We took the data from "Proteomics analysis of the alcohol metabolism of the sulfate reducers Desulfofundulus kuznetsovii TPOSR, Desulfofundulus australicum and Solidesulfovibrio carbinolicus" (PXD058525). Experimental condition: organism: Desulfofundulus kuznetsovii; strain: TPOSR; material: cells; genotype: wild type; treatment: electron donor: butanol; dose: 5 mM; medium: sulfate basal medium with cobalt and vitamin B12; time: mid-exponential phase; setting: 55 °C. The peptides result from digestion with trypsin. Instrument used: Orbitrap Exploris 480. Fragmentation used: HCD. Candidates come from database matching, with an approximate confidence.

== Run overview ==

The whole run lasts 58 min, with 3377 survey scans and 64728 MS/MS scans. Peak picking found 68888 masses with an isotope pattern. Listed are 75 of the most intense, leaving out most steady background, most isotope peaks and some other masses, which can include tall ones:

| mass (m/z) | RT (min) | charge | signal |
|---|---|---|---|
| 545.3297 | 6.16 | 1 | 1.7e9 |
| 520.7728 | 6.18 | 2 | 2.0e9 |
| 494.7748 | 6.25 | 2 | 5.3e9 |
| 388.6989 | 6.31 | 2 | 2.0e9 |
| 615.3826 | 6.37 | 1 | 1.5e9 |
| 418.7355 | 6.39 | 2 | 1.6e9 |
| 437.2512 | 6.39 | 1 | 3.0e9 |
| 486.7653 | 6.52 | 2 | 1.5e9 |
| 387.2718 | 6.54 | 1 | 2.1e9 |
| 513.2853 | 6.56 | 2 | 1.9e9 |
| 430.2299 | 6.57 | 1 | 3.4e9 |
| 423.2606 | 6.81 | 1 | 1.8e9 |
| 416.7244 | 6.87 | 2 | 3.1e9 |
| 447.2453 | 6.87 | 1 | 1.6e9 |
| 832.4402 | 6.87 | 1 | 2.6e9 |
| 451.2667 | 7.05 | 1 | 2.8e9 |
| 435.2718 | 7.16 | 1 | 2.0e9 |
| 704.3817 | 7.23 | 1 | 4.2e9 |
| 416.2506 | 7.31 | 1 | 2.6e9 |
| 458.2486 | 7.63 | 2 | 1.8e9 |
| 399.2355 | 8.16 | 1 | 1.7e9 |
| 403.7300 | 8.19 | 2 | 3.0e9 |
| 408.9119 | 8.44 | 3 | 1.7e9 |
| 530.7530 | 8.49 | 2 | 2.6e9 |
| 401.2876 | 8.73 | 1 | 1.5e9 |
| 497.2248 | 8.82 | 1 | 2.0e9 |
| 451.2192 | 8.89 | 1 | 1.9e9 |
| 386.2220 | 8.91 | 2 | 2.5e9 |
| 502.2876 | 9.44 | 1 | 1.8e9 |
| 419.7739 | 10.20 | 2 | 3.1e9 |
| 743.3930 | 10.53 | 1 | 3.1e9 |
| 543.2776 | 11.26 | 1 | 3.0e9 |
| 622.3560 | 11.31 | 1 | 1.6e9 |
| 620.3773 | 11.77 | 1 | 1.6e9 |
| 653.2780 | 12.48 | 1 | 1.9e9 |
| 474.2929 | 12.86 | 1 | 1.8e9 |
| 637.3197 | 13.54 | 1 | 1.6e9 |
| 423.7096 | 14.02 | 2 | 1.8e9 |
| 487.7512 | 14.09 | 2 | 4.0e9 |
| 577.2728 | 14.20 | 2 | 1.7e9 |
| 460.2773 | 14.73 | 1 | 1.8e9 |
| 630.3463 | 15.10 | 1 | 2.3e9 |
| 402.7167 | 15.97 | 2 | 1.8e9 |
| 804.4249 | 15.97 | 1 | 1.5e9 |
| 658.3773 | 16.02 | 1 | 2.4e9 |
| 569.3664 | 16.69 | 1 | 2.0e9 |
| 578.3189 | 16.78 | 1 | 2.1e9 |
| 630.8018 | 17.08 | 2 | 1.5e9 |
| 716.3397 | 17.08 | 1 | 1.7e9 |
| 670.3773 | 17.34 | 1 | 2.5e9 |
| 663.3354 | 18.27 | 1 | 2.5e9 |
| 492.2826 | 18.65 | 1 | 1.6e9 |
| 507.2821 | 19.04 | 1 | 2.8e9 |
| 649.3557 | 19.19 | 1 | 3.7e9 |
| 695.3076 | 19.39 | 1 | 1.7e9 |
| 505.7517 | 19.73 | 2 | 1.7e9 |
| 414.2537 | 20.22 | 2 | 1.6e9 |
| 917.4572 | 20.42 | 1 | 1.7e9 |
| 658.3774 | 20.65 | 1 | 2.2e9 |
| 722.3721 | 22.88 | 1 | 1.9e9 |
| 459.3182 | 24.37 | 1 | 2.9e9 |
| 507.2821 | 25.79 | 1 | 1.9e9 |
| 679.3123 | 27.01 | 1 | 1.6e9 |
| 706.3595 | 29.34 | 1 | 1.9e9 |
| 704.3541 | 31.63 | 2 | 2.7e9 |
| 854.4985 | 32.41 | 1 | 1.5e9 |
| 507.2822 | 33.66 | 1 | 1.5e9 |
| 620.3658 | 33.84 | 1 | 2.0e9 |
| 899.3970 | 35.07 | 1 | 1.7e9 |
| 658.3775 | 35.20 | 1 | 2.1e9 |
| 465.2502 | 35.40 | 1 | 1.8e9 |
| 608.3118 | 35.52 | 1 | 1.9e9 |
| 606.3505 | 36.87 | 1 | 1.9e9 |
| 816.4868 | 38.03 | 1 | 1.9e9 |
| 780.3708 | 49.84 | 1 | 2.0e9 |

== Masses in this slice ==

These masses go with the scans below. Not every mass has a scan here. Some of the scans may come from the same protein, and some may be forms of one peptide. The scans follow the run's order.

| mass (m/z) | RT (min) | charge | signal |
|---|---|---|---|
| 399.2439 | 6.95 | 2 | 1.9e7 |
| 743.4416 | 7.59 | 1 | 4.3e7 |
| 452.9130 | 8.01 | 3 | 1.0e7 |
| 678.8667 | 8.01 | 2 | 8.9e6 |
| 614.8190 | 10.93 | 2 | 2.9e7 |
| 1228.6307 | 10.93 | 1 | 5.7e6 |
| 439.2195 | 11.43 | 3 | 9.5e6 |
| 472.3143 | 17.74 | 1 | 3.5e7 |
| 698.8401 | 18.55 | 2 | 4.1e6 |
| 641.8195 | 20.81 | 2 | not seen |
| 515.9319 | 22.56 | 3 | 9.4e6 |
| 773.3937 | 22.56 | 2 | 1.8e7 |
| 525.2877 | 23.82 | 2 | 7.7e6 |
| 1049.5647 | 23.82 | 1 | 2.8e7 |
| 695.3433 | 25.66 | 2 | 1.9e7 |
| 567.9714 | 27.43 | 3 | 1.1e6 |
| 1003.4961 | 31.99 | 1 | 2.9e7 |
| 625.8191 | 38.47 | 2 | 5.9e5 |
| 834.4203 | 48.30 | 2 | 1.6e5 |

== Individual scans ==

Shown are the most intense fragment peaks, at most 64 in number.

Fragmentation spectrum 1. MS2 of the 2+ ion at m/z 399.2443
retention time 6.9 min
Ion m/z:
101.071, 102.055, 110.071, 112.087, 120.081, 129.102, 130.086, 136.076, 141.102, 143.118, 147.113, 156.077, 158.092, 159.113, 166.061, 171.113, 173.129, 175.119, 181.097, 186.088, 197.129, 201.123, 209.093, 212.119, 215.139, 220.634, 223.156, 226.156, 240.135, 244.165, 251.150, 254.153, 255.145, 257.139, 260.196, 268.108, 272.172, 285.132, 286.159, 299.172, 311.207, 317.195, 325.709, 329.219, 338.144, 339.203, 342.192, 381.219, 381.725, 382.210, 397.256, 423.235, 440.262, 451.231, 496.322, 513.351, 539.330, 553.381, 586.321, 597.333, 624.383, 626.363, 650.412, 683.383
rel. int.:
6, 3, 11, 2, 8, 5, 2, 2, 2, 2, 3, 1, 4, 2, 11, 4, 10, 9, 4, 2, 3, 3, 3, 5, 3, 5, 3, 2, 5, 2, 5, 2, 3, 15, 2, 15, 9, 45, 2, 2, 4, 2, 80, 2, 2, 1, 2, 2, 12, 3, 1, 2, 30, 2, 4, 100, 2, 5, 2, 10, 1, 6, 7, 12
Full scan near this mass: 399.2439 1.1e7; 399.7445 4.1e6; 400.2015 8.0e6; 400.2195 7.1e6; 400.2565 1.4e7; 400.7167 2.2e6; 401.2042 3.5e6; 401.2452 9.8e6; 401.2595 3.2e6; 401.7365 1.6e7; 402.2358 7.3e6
Best hit: LGSVPPAR isolated at M+1 [0.85]
Source protein: Molybdopterin molybdenumtransferase (SAMN02745218_01075, A0A1M4XFL3, Desulfofundulus australicus)
Fragment assignments: 440.262 -> y4; 683.383 -> y7; 175.119 -> y1; 626.363 -> y6; 240.135 -> b3-H2O; 220.634 -> y4^2; 212.119 -> y4-NH3^2; 158.092 -> y1-NH3; 171.113 -> b2; 423.235 -> y4-NH3; 143.118 -> a2; 539.330 -> y5; 112.087 -> R-NH3 immonium; 342.192 -> y7^2; 339.203 -> b4-H2O

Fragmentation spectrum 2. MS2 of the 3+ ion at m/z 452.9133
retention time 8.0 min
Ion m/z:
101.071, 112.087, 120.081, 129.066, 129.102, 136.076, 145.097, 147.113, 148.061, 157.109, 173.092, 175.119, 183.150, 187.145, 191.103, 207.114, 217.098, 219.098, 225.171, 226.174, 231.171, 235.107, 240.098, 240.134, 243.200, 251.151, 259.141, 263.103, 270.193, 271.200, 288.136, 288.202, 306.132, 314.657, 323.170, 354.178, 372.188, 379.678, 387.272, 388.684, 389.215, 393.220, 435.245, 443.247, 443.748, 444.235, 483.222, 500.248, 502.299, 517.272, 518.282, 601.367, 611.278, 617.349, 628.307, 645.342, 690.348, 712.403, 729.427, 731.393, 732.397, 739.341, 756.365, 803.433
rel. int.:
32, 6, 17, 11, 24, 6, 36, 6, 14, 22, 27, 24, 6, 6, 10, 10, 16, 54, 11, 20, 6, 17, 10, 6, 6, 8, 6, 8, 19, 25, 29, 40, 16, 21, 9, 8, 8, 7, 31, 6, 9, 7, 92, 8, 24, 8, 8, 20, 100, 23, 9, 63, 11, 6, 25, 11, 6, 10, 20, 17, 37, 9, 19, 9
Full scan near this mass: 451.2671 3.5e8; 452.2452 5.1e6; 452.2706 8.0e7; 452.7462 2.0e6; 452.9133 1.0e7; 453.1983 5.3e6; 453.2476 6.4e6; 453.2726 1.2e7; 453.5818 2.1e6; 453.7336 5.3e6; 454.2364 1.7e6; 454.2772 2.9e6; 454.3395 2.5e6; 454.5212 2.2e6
Best hit: KGGEQQQVDVIR [0.99]
Source protein: Peptide/nickel transport system substrate-binding protein (SAMN02745218_00165, A0A1M4SMB4, Desulfofundulus australicus)
Fragment assignments: 502.299 -> y4; 601.367 -> y5; 288.202 -> y2; 101.071 -> Q immonium; 387.272 -> y3; 628.307 -> b6; 175.119 -> y1; 157.109 -> y1-H2O; 314.657 -> b6^2; 500.248 -> b5; 729.427 -> y6; 756.365 -> b7; 270.193 -> y2-H2O; 611.278 -> b6-NH3; 712.403 -> y6-NH3; 739.341 -> b7-NH3; 354.178 -> b4-H2O; 372.188 -> b4; 483.222 -> b5-NH3; 112.087 -> R-NH3 immonium

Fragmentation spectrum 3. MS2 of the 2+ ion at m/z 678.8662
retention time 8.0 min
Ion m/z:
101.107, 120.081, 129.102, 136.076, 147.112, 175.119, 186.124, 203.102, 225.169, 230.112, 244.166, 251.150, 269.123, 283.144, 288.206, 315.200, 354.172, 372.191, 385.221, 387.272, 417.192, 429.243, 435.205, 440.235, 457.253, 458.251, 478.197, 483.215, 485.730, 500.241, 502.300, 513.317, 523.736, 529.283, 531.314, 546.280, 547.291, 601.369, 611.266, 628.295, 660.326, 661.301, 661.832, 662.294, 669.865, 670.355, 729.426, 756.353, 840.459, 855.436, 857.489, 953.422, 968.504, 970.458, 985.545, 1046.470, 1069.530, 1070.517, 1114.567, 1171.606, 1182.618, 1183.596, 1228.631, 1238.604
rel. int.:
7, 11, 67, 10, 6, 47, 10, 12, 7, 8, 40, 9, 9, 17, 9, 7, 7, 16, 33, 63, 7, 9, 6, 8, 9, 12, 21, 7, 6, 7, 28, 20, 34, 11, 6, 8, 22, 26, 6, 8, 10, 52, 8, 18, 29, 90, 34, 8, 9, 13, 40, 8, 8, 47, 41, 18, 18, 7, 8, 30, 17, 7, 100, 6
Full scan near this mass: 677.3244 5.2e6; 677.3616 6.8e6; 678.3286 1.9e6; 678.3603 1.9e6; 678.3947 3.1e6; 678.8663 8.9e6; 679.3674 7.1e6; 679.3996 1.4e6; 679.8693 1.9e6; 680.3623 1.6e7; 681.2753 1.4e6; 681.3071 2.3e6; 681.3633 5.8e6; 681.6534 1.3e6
Same neutral mass as scan 2, in a different charge state and at about the same time. Recurring here: scan 2's b6, b7, y1, y2, y3, y4, y5 and y6.
Best hit: KGGEQQQVDVIR [0.99]
Source protein: Peptide/nickel transport system substrate-binding protein (SAMN02745218_00165, A0A1M4SMB4, Desulfofundulus australicus)
Fragment assignments: 1228.631 -> y11; 670.355 -> p-NH3^2; 387.272 -> y3; 970.458 -> b9; 175.119 -> y1; 985.545 -> y8; 857.489 -> y7; 729.426 -> y6; 1171.606 -> y10; 669.865 -> p-H2O^2; 502.300 -> y4; 601.369 -> y5; 1069.530 -> b10; 1182.618 -> b11; 372.191 -> b4; 855.436 -> b8; 186.124 -> b2; 840.459 -> y7-NH3; 429.243 -> y7^2; 288.206 -> y2; 968.504 -> y8-NH3; 628.295 -> b6; 756.353 -> b7; 953.422 -> b9-NH3; 1114.567 -> y9; 483.215 -> b5-NH3; 500.241 -> b5; 354.172 -> b4-H2O; 101.107 -> a1; 485.730 -> b9^2

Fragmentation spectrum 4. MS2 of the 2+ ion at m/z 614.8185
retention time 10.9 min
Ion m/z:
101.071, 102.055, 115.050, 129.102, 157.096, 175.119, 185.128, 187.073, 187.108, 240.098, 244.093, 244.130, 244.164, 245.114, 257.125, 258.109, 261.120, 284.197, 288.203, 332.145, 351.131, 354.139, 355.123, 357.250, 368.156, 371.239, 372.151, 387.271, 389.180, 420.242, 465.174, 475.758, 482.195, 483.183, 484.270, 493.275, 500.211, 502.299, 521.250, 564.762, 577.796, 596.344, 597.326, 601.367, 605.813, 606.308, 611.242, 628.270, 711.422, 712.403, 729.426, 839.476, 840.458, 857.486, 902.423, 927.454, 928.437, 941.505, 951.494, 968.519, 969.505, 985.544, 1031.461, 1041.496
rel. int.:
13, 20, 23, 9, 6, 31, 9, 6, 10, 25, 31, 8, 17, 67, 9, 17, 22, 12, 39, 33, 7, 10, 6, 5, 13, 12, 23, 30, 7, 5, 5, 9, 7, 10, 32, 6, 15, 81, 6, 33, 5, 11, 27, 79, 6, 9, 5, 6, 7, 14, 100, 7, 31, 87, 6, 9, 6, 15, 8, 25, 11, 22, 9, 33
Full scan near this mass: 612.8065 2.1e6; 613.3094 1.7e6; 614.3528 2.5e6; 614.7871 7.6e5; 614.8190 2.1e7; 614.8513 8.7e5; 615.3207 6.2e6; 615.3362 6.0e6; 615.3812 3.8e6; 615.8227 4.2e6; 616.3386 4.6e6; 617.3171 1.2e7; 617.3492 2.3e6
Against scan 3, the neutral mass is about 128.10 Da lighter. Recurring here: that scan's y1, y2, y3, y4, y5, y6, y7 and y8. Shifted by that mass: scan 3's b4 to 244.093 (b3 here), b5 to 372.151 (b4 here), b6 to 500.211 (b5 here), b7 to 628.270 (b6 here).
Best hit: GGEQQQVDVIR [0.99]
Source protein: Peptide/nickel transport system substrate-binding protein (SAMN02745218_00165, A0A1M4SMB4, Desulfofundulus australicus)
Fragment assignments: 729.426 -> y6; 857.486 -> y7; 502.299 -> y4; 601.367 -> y5; 288.203 -> y2; 484.270 -> y8-H2O^2; 244.093 -> b3; 175.119 -> y1; 840.458 -> y7-NH3; 387.271 -> y3; 968.519 -> y8-NH3; 240.098 -> int(EQ-H2O); 372.151 -> b4; 115.050 -> b2; 985.544 -> y8; 102.055 -> E immonium; 258.109 -> int(EQ); 500.211 -> b5; 712.403 -> y6-NH3; 101.071 -> Q immonium; 354.139 -> b4-H2O; 483.183 -> b5-NH3; 606.308 -> p-NH3^2; 257.125 -> int(QQ); 839.476 -> y7-H2O; 711.422 -> y6-H2O; 482.195 -> b5-H2O; 187.073 -> int(GE); 355.123 -> b4-NH3; 628.270 -> b6; 493.275 -> y8^2; 605.813 -> p-H2O^2; 611.242 -> b6-NH3; 577.796 -> y10-NH3^2; 420.242 -> y7-H2O^2

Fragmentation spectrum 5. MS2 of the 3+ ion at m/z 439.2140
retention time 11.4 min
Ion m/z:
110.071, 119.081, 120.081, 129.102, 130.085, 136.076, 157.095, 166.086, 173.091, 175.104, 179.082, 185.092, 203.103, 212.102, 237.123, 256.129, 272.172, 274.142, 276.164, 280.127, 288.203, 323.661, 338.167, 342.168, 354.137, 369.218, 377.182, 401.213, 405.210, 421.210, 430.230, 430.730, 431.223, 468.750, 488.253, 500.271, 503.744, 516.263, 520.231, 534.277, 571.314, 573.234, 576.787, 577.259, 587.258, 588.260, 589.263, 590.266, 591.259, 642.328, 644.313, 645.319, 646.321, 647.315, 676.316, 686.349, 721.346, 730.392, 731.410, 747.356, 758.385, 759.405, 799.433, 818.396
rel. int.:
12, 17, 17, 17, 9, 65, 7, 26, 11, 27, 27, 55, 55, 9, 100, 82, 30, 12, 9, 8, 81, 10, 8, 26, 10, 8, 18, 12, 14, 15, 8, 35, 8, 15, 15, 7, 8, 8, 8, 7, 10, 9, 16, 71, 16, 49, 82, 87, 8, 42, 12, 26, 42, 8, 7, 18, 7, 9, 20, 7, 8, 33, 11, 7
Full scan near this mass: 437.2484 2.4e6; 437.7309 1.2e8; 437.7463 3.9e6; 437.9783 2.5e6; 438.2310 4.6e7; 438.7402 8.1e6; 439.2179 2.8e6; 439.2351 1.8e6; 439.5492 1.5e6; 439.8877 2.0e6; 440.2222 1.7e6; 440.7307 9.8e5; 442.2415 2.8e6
Best hit: YSEHLDAVEPR [0.90]
Source protein: Endonuclease MutS2 (mutS2, A0A1M6F579, Desulfofundulus thermosubterraneus)
Fragment assignments: 136.076 -> Y immonium; 272.172 -> y2; 686.349 -> y6; 576.787 -> y10^2; 468.750 -> y8^2; 110.071 -> H immonium; 401.213 -> y3; 799.433 -> y7

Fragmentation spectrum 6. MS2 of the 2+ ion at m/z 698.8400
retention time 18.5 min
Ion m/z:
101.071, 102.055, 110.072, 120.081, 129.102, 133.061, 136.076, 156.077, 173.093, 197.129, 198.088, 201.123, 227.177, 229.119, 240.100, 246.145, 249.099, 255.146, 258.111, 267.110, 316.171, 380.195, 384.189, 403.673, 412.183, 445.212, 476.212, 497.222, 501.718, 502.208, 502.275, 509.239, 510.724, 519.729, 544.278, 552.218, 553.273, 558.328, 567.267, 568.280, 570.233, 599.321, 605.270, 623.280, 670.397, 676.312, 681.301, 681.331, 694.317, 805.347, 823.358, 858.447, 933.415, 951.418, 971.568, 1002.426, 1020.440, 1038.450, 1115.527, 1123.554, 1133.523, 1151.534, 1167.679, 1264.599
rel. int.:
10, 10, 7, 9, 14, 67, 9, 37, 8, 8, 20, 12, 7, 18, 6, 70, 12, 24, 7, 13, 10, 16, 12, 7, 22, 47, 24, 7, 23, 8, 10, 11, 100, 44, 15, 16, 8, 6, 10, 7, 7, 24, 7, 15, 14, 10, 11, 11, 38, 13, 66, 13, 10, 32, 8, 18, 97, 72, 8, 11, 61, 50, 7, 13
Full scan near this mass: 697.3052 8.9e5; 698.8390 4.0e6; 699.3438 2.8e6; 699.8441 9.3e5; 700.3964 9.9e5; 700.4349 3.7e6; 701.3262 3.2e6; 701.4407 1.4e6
Best hit: EHIENAEQSLLN [0.99]
Source protein: DNA-binding transcriptional regulator, GntR family (SAMN02745219_00758, A0A1M6CUF7, Desulfofundulus thermosubterraneus)
Fragment assignments: 510.724 -> b9-H2O^2; 1020.440 -> b9-H2O; 1038.450 -> b9; 246.145 -> y2; 133.061 -> y1; 823.358 -> b7; 1133.523 -> b10-H2O; 1151.534 -> b10; 519.729 -> b9^2; 694.317 -> b6; 951.418 -> b8; 476.212 -> b8^2; 412.183 -> b7^2; 229.119 -> y2-NH3; 380.195 -> b3; 623.280 -> b5; 805.347 -> b7-H2O; 267.110 -> b2; 201.123 -> int(SL); 249.099 -> b2-H2O; 509.239 -> b4; 102.055 -> a1; 567.267 -> b10-H2O^2; 676.312 -> b6-H2O; 101.071 -> Q immonium; 933.415 -> b8-H2O; 403.673 -> b7-NH3^2; 605.270 -> b5-H2O; 227.177 -> int(LL); 110.072 -> H immonium; 258.111 -> int(EQ); 240.100 -> int(EQ-H2O)

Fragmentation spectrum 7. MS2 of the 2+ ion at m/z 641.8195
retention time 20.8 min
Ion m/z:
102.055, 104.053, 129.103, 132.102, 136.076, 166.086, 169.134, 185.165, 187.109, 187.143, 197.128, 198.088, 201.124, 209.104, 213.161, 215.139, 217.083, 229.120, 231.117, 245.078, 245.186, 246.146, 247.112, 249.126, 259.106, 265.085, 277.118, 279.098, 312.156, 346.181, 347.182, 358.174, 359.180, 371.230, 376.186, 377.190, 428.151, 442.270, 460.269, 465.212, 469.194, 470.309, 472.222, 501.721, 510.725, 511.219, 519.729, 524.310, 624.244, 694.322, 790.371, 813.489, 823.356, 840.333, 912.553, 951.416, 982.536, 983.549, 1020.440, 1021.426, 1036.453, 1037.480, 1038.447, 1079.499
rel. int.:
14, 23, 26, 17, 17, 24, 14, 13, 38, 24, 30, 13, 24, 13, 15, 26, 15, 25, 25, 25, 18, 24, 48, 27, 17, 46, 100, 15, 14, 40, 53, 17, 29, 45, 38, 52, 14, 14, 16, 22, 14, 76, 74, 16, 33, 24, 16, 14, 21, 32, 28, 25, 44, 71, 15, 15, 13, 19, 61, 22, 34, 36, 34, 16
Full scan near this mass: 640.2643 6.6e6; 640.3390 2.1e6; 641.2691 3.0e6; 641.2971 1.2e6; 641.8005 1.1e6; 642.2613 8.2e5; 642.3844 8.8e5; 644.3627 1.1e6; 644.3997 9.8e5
Relative to scan 6, this peptide measures about 114.04 Da lighter. Recurring here: that scan's b6, b7, b8, b9 and b9^2. Shifted by that mass: scan 6's y2 to 132.102 (y1 here).
Best hit: EHIENAEQSLL [0.99]
Source protein: DNA-binding transcriptional regulator, GntR family (SAMN02745219_00758, A0A1M6CUF7, Desulfofundulus thermosubterraneus)
Fragment assignments: 1020.440 -> b9-H2O; 823.356 -> b7; 1038.447 -> b9; 510.725 -> b9-H2O^2; 694.322 -> b6; 511.219 -> b9-NH3^2; 1021.426 -> b9-NH3; 245.186 -> y2; 132.102 -> y1; 519.729 -> b9^2; 951.416 -> b8; 102.055 -> a1; 442.270 -> y4-H2O

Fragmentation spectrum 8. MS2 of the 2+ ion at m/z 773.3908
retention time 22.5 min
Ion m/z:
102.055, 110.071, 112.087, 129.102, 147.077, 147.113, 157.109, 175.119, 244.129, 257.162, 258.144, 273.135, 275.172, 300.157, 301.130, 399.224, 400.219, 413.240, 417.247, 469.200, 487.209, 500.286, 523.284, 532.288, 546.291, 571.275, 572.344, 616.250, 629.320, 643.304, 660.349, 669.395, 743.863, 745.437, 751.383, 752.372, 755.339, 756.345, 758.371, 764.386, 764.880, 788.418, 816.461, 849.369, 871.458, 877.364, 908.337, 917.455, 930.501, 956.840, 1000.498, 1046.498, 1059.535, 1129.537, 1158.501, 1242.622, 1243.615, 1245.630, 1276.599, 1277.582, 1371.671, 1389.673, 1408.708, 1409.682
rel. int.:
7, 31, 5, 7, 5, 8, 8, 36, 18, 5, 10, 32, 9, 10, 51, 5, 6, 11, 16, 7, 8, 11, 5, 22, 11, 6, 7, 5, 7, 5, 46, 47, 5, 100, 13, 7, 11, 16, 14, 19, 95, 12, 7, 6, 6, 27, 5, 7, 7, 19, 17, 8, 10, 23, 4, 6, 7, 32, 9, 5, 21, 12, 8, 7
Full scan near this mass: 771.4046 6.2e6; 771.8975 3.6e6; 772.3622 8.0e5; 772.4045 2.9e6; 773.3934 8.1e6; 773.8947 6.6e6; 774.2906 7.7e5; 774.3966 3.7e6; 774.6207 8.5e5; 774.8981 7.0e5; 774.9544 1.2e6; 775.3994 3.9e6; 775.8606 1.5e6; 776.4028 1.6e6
Best hit: RITEEELEELER [0.99]
Source protein: DNA-binding transcriptional regulator, GntR family (SAMN02745219_00758, A0A1M6CUF7, Desulfofundulus thermosubterraneus)
Fragment assignments: 764.880 -> p-NH3^2; 175.119 -> y1; 1129.537 -> b9; 1371.671 -> b11; 764.386 -> p-H2O^2; 1000.498 -> b8; 417.247 -> y3; 758.371 -> b6; 788.418 -> y6; 1389.673 -> y11; 546.291 -> y4; 500.286 -> b4; 1276.599 -> y10; 1046.498 -> y8; 157.109 -> y1-H2O; 917.455 -> y7; 629.320 -> b5; 102.055 -> E immonium; 1242.622 -> b10; 400.219 -> y3-NH3; 871.458 -> b7; 112.087 -> R-NH3 immonium; 1158.501 -> y9-NH3

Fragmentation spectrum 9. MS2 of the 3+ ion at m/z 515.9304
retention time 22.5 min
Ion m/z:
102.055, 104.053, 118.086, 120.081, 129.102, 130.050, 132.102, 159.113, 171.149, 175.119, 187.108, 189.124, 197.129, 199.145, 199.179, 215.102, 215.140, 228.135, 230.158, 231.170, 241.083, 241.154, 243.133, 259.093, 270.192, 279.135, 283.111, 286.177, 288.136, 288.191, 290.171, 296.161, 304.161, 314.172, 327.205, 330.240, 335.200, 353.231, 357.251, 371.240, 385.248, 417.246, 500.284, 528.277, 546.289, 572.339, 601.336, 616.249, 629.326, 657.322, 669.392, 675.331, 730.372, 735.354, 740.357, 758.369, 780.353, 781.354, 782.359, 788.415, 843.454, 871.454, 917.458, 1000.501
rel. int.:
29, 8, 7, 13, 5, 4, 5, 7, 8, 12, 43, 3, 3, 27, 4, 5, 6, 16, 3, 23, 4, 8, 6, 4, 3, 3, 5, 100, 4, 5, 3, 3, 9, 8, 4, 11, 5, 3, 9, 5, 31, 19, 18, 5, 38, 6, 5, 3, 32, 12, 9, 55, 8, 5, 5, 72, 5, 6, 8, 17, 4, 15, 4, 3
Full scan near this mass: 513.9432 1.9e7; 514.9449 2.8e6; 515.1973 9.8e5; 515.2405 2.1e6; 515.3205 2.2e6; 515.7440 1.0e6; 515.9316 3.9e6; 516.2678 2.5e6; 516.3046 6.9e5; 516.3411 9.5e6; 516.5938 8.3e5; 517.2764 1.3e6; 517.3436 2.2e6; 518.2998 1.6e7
Same neutral mass as scan 8, at another charge and at about the same time. Shared peaks include scan 8's b6, b7, b8, y1, y3, y4, y6 and y7.
Best hit: RITEEELEELER [0.99]
Source protein: DNA-binding transcriptional regulator, GntR family (SAMN02745219_00758, A0A1M6CUF7, Desulfofundulus thermosubterraneus)
Fragment assignments: 758.369 -> b6; 675.331 -> y5; 546.289 -> y4; 629.326 -> b5; 102.055 -> E immonium; 417.246 -> y3; 500.284 -> b4; 788.415 -> y6; 871.454 -> b7; 175.119 -> y1; 657.322 -> y5-H2O; 304.161 -> y2; 730.372 -> a6; 371.240 -> b3; 528.277 -> y4-H2O; 740.357 -> b6-H2O; 843.454 -> a7; 917.458 -> y7; 270.192 -> b2; 1000.501 -> b8; 353.231 -> b3-H2O

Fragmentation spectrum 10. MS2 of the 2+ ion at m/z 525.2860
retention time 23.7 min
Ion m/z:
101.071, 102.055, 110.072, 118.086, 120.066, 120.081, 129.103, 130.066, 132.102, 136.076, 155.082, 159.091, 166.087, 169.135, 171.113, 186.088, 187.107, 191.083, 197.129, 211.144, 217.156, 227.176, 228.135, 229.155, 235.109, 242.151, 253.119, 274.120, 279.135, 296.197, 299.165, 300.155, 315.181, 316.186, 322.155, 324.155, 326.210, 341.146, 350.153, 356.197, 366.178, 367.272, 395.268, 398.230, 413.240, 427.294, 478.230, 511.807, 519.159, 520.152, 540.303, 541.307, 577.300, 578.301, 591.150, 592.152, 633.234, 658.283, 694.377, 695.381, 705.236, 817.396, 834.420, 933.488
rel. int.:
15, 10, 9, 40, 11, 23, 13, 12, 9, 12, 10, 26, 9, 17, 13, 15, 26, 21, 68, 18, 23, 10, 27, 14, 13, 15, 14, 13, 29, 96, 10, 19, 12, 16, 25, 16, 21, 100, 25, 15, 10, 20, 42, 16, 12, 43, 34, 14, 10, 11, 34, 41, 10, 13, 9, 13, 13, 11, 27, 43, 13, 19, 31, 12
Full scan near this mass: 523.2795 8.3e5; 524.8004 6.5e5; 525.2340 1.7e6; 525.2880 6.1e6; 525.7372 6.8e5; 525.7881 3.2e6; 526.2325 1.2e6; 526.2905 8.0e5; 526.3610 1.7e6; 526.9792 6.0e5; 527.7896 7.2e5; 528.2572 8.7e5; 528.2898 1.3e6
Best hit: GALNPGPPEVV [0.75]
Source protein: Molybdopterin molybdenumtransferase (SAMN02745218_01075, A0A1M4XFL3, Desulfofundulus australicus), if the peptide is right
Fragment assignments: 118.086 -> y1; 540.303 -> y5; 694.377 -> y7; 217.156 -> y2; 101.071 -> a2; 242.151 -> b3; 356.197 -> b4; 102.055 -> E immonium

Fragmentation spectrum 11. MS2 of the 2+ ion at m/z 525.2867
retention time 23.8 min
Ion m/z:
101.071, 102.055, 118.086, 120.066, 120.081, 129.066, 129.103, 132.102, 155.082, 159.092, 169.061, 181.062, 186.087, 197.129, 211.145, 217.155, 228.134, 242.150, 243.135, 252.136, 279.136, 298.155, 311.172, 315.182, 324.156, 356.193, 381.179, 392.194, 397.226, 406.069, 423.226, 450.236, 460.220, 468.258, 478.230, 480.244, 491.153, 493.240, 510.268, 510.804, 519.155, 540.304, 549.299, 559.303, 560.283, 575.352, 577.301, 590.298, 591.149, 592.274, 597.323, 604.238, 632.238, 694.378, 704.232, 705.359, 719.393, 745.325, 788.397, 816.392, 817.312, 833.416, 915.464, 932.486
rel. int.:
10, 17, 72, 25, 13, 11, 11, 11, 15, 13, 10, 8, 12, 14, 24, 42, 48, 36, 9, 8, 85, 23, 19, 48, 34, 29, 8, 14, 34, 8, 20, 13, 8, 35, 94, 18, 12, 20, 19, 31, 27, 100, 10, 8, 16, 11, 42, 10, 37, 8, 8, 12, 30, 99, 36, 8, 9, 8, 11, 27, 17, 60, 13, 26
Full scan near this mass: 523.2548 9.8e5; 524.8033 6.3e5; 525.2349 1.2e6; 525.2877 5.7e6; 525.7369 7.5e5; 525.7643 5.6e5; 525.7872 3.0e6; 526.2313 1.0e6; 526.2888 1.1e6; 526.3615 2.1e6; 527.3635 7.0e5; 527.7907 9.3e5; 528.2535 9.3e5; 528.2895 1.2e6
Best hit: GALNPGPPEVV [0.99]
Source protein: Molybdopterin molybdenumtransferase (SAMN02745218_01075, A0A1M4XFL3, Desulfofundulus australicus)
Fragment assignments: 540.304 -> y5; 694.378 -> y7; 478.230 -> int(PGPPE); 118.086 -> y1; 833.416 -> b9; 577.301 -> int(PGPPEV); 217.155 -> y2; 242.150 -> b3; 324.156 -> int(PPE); 356.193 -> b4; 816.392 -> b9-NH3; 932.486 -> b10; 493.240 -> b6-NH3; 423.226 -> int(PPEV); 510.268 -> b6; 102.055 -> E immonium; 915.464 -> b10-NH3; 129.066 -> b2; 590.298 -> b7-NH3; 101.071 -> a2; 597.323 -> y6; 381.179 -> int(GPPE); 252.136 -> int(PGP)

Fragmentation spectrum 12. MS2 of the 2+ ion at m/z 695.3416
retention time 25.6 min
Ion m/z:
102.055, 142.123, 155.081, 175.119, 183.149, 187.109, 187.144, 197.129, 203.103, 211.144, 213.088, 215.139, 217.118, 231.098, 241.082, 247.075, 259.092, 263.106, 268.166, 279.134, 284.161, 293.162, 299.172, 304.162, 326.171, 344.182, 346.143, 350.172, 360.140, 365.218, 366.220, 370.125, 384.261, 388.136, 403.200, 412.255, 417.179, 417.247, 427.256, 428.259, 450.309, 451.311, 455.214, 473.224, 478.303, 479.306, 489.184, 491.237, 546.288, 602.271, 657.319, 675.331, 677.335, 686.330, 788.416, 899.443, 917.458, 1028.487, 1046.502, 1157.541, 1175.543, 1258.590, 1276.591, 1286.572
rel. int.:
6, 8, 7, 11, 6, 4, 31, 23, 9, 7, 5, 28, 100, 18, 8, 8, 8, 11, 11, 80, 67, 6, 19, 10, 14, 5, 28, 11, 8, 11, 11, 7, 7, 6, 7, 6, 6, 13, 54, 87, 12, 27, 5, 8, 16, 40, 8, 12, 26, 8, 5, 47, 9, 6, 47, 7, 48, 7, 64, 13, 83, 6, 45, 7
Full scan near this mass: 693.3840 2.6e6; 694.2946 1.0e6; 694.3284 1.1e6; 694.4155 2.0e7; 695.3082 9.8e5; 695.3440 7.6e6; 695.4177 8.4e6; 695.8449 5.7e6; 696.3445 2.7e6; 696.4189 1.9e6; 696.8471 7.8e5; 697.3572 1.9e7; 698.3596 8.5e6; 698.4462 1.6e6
Compared with scan 8, this peptide measures about 156.10 Da lighter. Shared peaks include scan 8's y1, y3, y4, y6, y7, y8 and y10. Shifted by that mass: scan 8's b4 to 344.182 (b3 here), b5 to 473.224 (b4 here), b6 to 602.271 (b5 here).
Best hit: ITEEELEELER [0.99]
Source protein: DNA-binding transcriptional regulator, GntR family (SAMN02745219_00758, A0A1M6CUF7, Desulfofundulus thermosubterraneus)
Fragment assignments: 1175.543 -> y9; 1046.502 -> y8; 917.458 -> y7; 675.331 -> y5; 788.416 -> y6; 1276.591 -> y10; 187.144 -> a2; 215.139 -> b2; 546.288 -> y4; 197.129 -> b2-H2O; 231.098 -> int(TE); 326.171 -> b3-H2O; 1157.541 -> y9-H2O; 417.247 -> y3; 175.119 -> y1; 304.162 -> y2; 203.103 -> int(TE-CO); 259.092 -> int(EE); 489.184 -> int(TEEE); 473.224 -> b4; 602.271 -> b5; 360.140 -> int(TEE); 241.082 -> int(EE-H2O); 899.443 -> y7-H2O; 1028.487 -> y8-H2O; 370.125 -> int(EEE-H2O); 1258.590 -> y10-H2O; 388.136 -> int(EEE); 686.330 -> p-H2O^2; 102.055 -> E immonium; 213.088 -> int(TE-H2O); 344.182 -> b3; 455.214 -> b4-H2O; 657.319 -> y5-H2O

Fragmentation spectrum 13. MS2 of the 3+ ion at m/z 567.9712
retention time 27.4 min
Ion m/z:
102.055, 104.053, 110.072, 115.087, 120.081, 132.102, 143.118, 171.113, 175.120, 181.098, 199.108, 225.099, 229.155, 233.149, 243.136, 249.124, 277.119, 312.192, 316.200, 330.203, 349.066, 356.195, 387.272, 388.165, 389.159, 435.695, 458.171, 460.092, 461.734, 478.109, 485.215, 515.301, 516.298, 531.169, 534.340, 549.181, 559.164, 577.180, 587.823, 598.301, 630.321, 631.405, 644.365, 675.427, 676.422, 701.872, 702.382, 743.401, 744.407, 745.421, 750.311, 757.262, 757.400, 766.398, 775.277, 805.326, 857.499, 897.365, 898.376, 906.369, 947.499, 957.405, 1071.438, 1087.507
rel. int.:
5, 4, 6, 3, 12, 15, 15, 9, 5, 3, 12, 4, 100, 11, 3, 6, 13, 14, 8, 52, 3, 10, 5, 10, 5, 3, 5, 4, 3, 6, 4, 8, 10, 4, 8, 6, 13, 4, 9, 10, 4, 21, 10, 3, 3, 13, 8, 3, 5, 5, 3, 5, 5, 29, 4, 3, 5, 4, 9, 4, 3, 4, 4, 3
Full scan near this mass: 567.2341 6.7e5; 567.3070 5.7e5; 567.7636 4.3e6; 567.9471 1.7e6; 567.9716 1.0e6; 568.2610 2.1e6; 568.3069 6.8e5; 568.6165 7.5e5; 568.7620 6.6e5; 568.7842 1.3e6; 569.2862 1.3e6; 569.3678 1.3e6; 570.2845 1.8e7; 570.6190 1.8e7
Best hit: GLEDLARPDVTFVNR [0.85]
Source protein: Molybdopterin molybdenumtransferase (SAMN02745218_01075, A0A1M4XFL3, Desulfofundulus australicus)
Fragment assignments: 766.398 -> y13^2; 143.118 -> a2; 120.081 -> F immonium; 644.365 -> y11^2; 587.823 -> y10^2; 171.113 -> b2; 102.055 -> E immonium; 175.120 -> y1; 757.400 -> y13-H2O^2; 947.499 -> y8

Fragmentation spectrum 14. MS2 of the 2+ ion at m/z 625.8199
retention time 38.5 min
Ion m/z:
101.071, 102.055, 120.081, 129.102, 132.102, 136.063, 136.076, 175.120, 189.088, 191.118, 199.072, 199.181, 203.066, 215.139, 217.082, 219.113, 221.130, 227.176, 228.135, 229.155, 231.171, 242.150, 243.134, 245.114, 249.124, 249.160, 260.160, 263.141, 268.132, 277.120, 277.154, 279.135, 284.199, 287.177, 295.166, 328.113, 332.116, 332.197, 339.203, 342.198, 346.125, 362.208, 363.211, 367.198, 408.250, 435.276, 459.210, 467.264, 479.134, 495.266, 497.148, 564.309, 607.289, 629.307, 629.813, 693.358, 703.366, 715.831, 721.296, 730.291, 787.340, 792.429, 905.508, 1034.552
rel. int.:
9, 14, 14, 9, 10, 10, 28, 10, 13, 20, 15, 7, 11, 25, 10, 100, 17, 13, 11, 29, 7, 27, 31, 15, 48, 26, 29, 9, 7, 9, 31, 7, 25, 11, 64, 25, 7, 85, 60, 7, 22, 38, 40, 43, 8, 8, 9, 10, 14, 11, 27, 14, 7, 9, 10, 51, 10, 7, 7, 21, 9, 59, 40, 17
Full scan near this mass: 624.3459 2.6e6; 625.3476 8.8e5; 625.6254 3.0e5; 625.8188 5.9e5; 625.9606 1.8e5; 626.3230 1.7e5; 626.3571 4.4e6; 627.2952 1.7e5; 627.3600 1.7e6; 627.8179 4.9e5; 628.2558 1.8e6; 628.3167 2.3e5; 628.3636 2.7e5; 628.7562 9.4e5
Best hit: DTELVEEFLR [0.99]
Source protein: Imidazoleglycerol-phosphate dehydratase (hisB, A0A1M6IUN1, Desulfofundulus thermosubterraneus)
Fragment assignments: 792.429 -> y6; 693.358 -> y5; 905.508 -> y7; 328.113 -> b3-H2O; 346.125 -> b3; 1034.552 -> y8; 199.072 -> b2-H2O; 120.081 -> F immonium; 564.309 -> y4; 102.055 -> E immonium; 189.088 -> a2; 217.082 -> b2; 175.120 -> y1; 459.210 -> b4; 435.276 -> y3

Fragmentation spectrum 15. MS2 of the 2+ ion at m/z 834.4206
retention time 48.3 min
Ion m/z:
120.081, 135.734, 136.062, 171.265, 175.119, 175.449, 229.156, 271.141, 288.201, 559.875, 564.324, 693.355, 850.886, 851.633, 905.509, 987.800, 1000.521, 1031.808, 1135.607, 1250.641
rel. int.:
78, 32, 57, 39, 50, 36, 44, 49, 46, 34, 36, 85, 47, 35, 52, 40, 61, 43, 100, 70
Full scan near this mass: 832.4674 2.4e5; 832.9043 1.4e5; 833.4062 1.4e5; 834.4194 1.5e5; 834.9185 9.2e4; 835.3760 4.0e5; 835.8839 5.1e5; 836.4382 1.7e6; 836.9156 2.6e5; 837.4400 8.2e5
Against scan 14, the neutral mass is about 417.20 Da heavier. The peaks in common include scan 14's y1, y5 and y7.
Best hit: VGNFDTELVEEFLR [0.98]
Source protein: Imidazoleglycerol-phosphate dehydratase (hisB, A0A1M6IUN1, Desulfofundulus thermosubterraneus)
Fragment assignments: 1135.607 -> y9; 693.355 -> y5; 120.081 -> F immonium; 1250.641 -> y10; 905.509 -> y7; 175.119 -> y1; 271.141 -> b3; 288.201 -> y2; 564.324 -> y4

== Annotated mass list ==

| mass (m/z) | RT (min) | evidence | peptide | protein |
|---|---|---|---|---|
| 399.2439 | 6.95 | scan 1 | LGSVPPAR isolated at M+1 | Molybdopterin molybdenumtransferase (A0A1M4XFL3) |
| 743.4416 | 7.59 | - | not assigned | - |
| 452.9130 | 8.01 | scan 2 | KGGEQQQVDVIR | Peptide/nickel transport system substrate-binding protein (A0A1M4SMB4) |
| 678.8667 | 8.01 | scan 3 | KGGEQQQVDVIR | Peptide/nickel transport system substrate-binding protein (A0A1M4SMB4) |
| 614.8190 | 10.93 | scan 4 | GGEQQQVDVIR | Peptide/nickel transport system substrate-binding protein (A0A1M4SMB4) |
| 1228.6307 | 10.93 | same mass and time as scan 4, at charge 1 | GGEQQQVDVIR | Peptide/nickel transport system substrate-binding protein (A0A1M4SMB4) |
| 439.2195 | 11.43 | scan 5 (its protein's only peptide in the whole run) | YSEHLDAVEPR | mutS2 (rests on one peptide) |
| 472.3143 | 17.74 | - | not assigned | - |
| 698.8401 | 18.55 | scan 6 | EHIENAEQSLLN | DNA-binding transcriptional regulator, GntR family (A0A1M6CUF7) |
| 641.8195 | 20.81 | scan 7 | EHIENAEQSLL | DNA-binding transcriptional regulator, GntR family (A0A1M6CUF7) |
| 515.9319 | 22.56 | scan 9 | RITEEELEELER | DNA-binding transcriptional regulator, GntR family (A0A1M6CUF7) |
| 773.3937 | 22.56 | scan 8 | RITEEELEELER | DNA-binding transcriptional regulator, GntR family (A0A1M6CUF7) |
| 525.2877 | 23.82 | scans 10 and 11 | GALNPGPPEVV | Molybdopterin molybdenumtransferase (A0A1M4XFL3) |
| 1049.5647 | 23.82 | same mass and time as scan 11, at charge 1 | GALNPGPPEVV | Molybdopterin molybdenumtransferase (A0A1M4XFL3) |
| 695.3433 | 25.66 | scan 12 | ITEEELEELER | DNA-binding transcriptional regulator, GntR family (A0A1M6CUF7) |
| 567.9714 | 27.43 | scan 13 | GLEDLARPDVTFVNR | Molybdopterin molybdenumtransferase (A0A1M4XFL3) |
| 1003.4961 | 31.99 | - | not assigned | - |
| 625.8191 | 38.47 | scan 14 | DTELVEEFLR | hisB |
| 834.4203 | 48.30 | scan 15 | VGNFDTELVEEFLR | hisB |

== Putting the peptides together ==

- Scans 1, 11 and 13: 3 peptides of Molybdopterin molybdenumtransferase (SAMN02745218_01075, A0A1M4XFL3, Desulfofundulus australicus). These scans cover residues 32-42, 323-330 and 512-526 of its 646 residues. Scan 10 may belong here too.
- Scans 2, 3 and 4: 2 peptides of Peptide/nickel transport system substrate-binding protein (SAMN02745218_00165, A0A1M4SMB4, Desulfofundulus australicus). These scans cover residues 38-49 of its 96 residues.
- Scans 6, 7, 8, 9 and 12: 4 peptides of DNA-binding transcriptional regulator, GntR family (SAMN02745219_00758, A0A1M6CUF7, Desulfofundulus thermosubterraneus). These scans cover residues 108-119 and 208-219 of its 226 residues.
- Scans 14 and 15: 2 peptides of Imidazoleglycerol-phosphate dehydratase (hisB, A0A1M6IUN1, Desulfofundulus thermosubterraneus). These scans cover residues 132-145 of its 200 residues.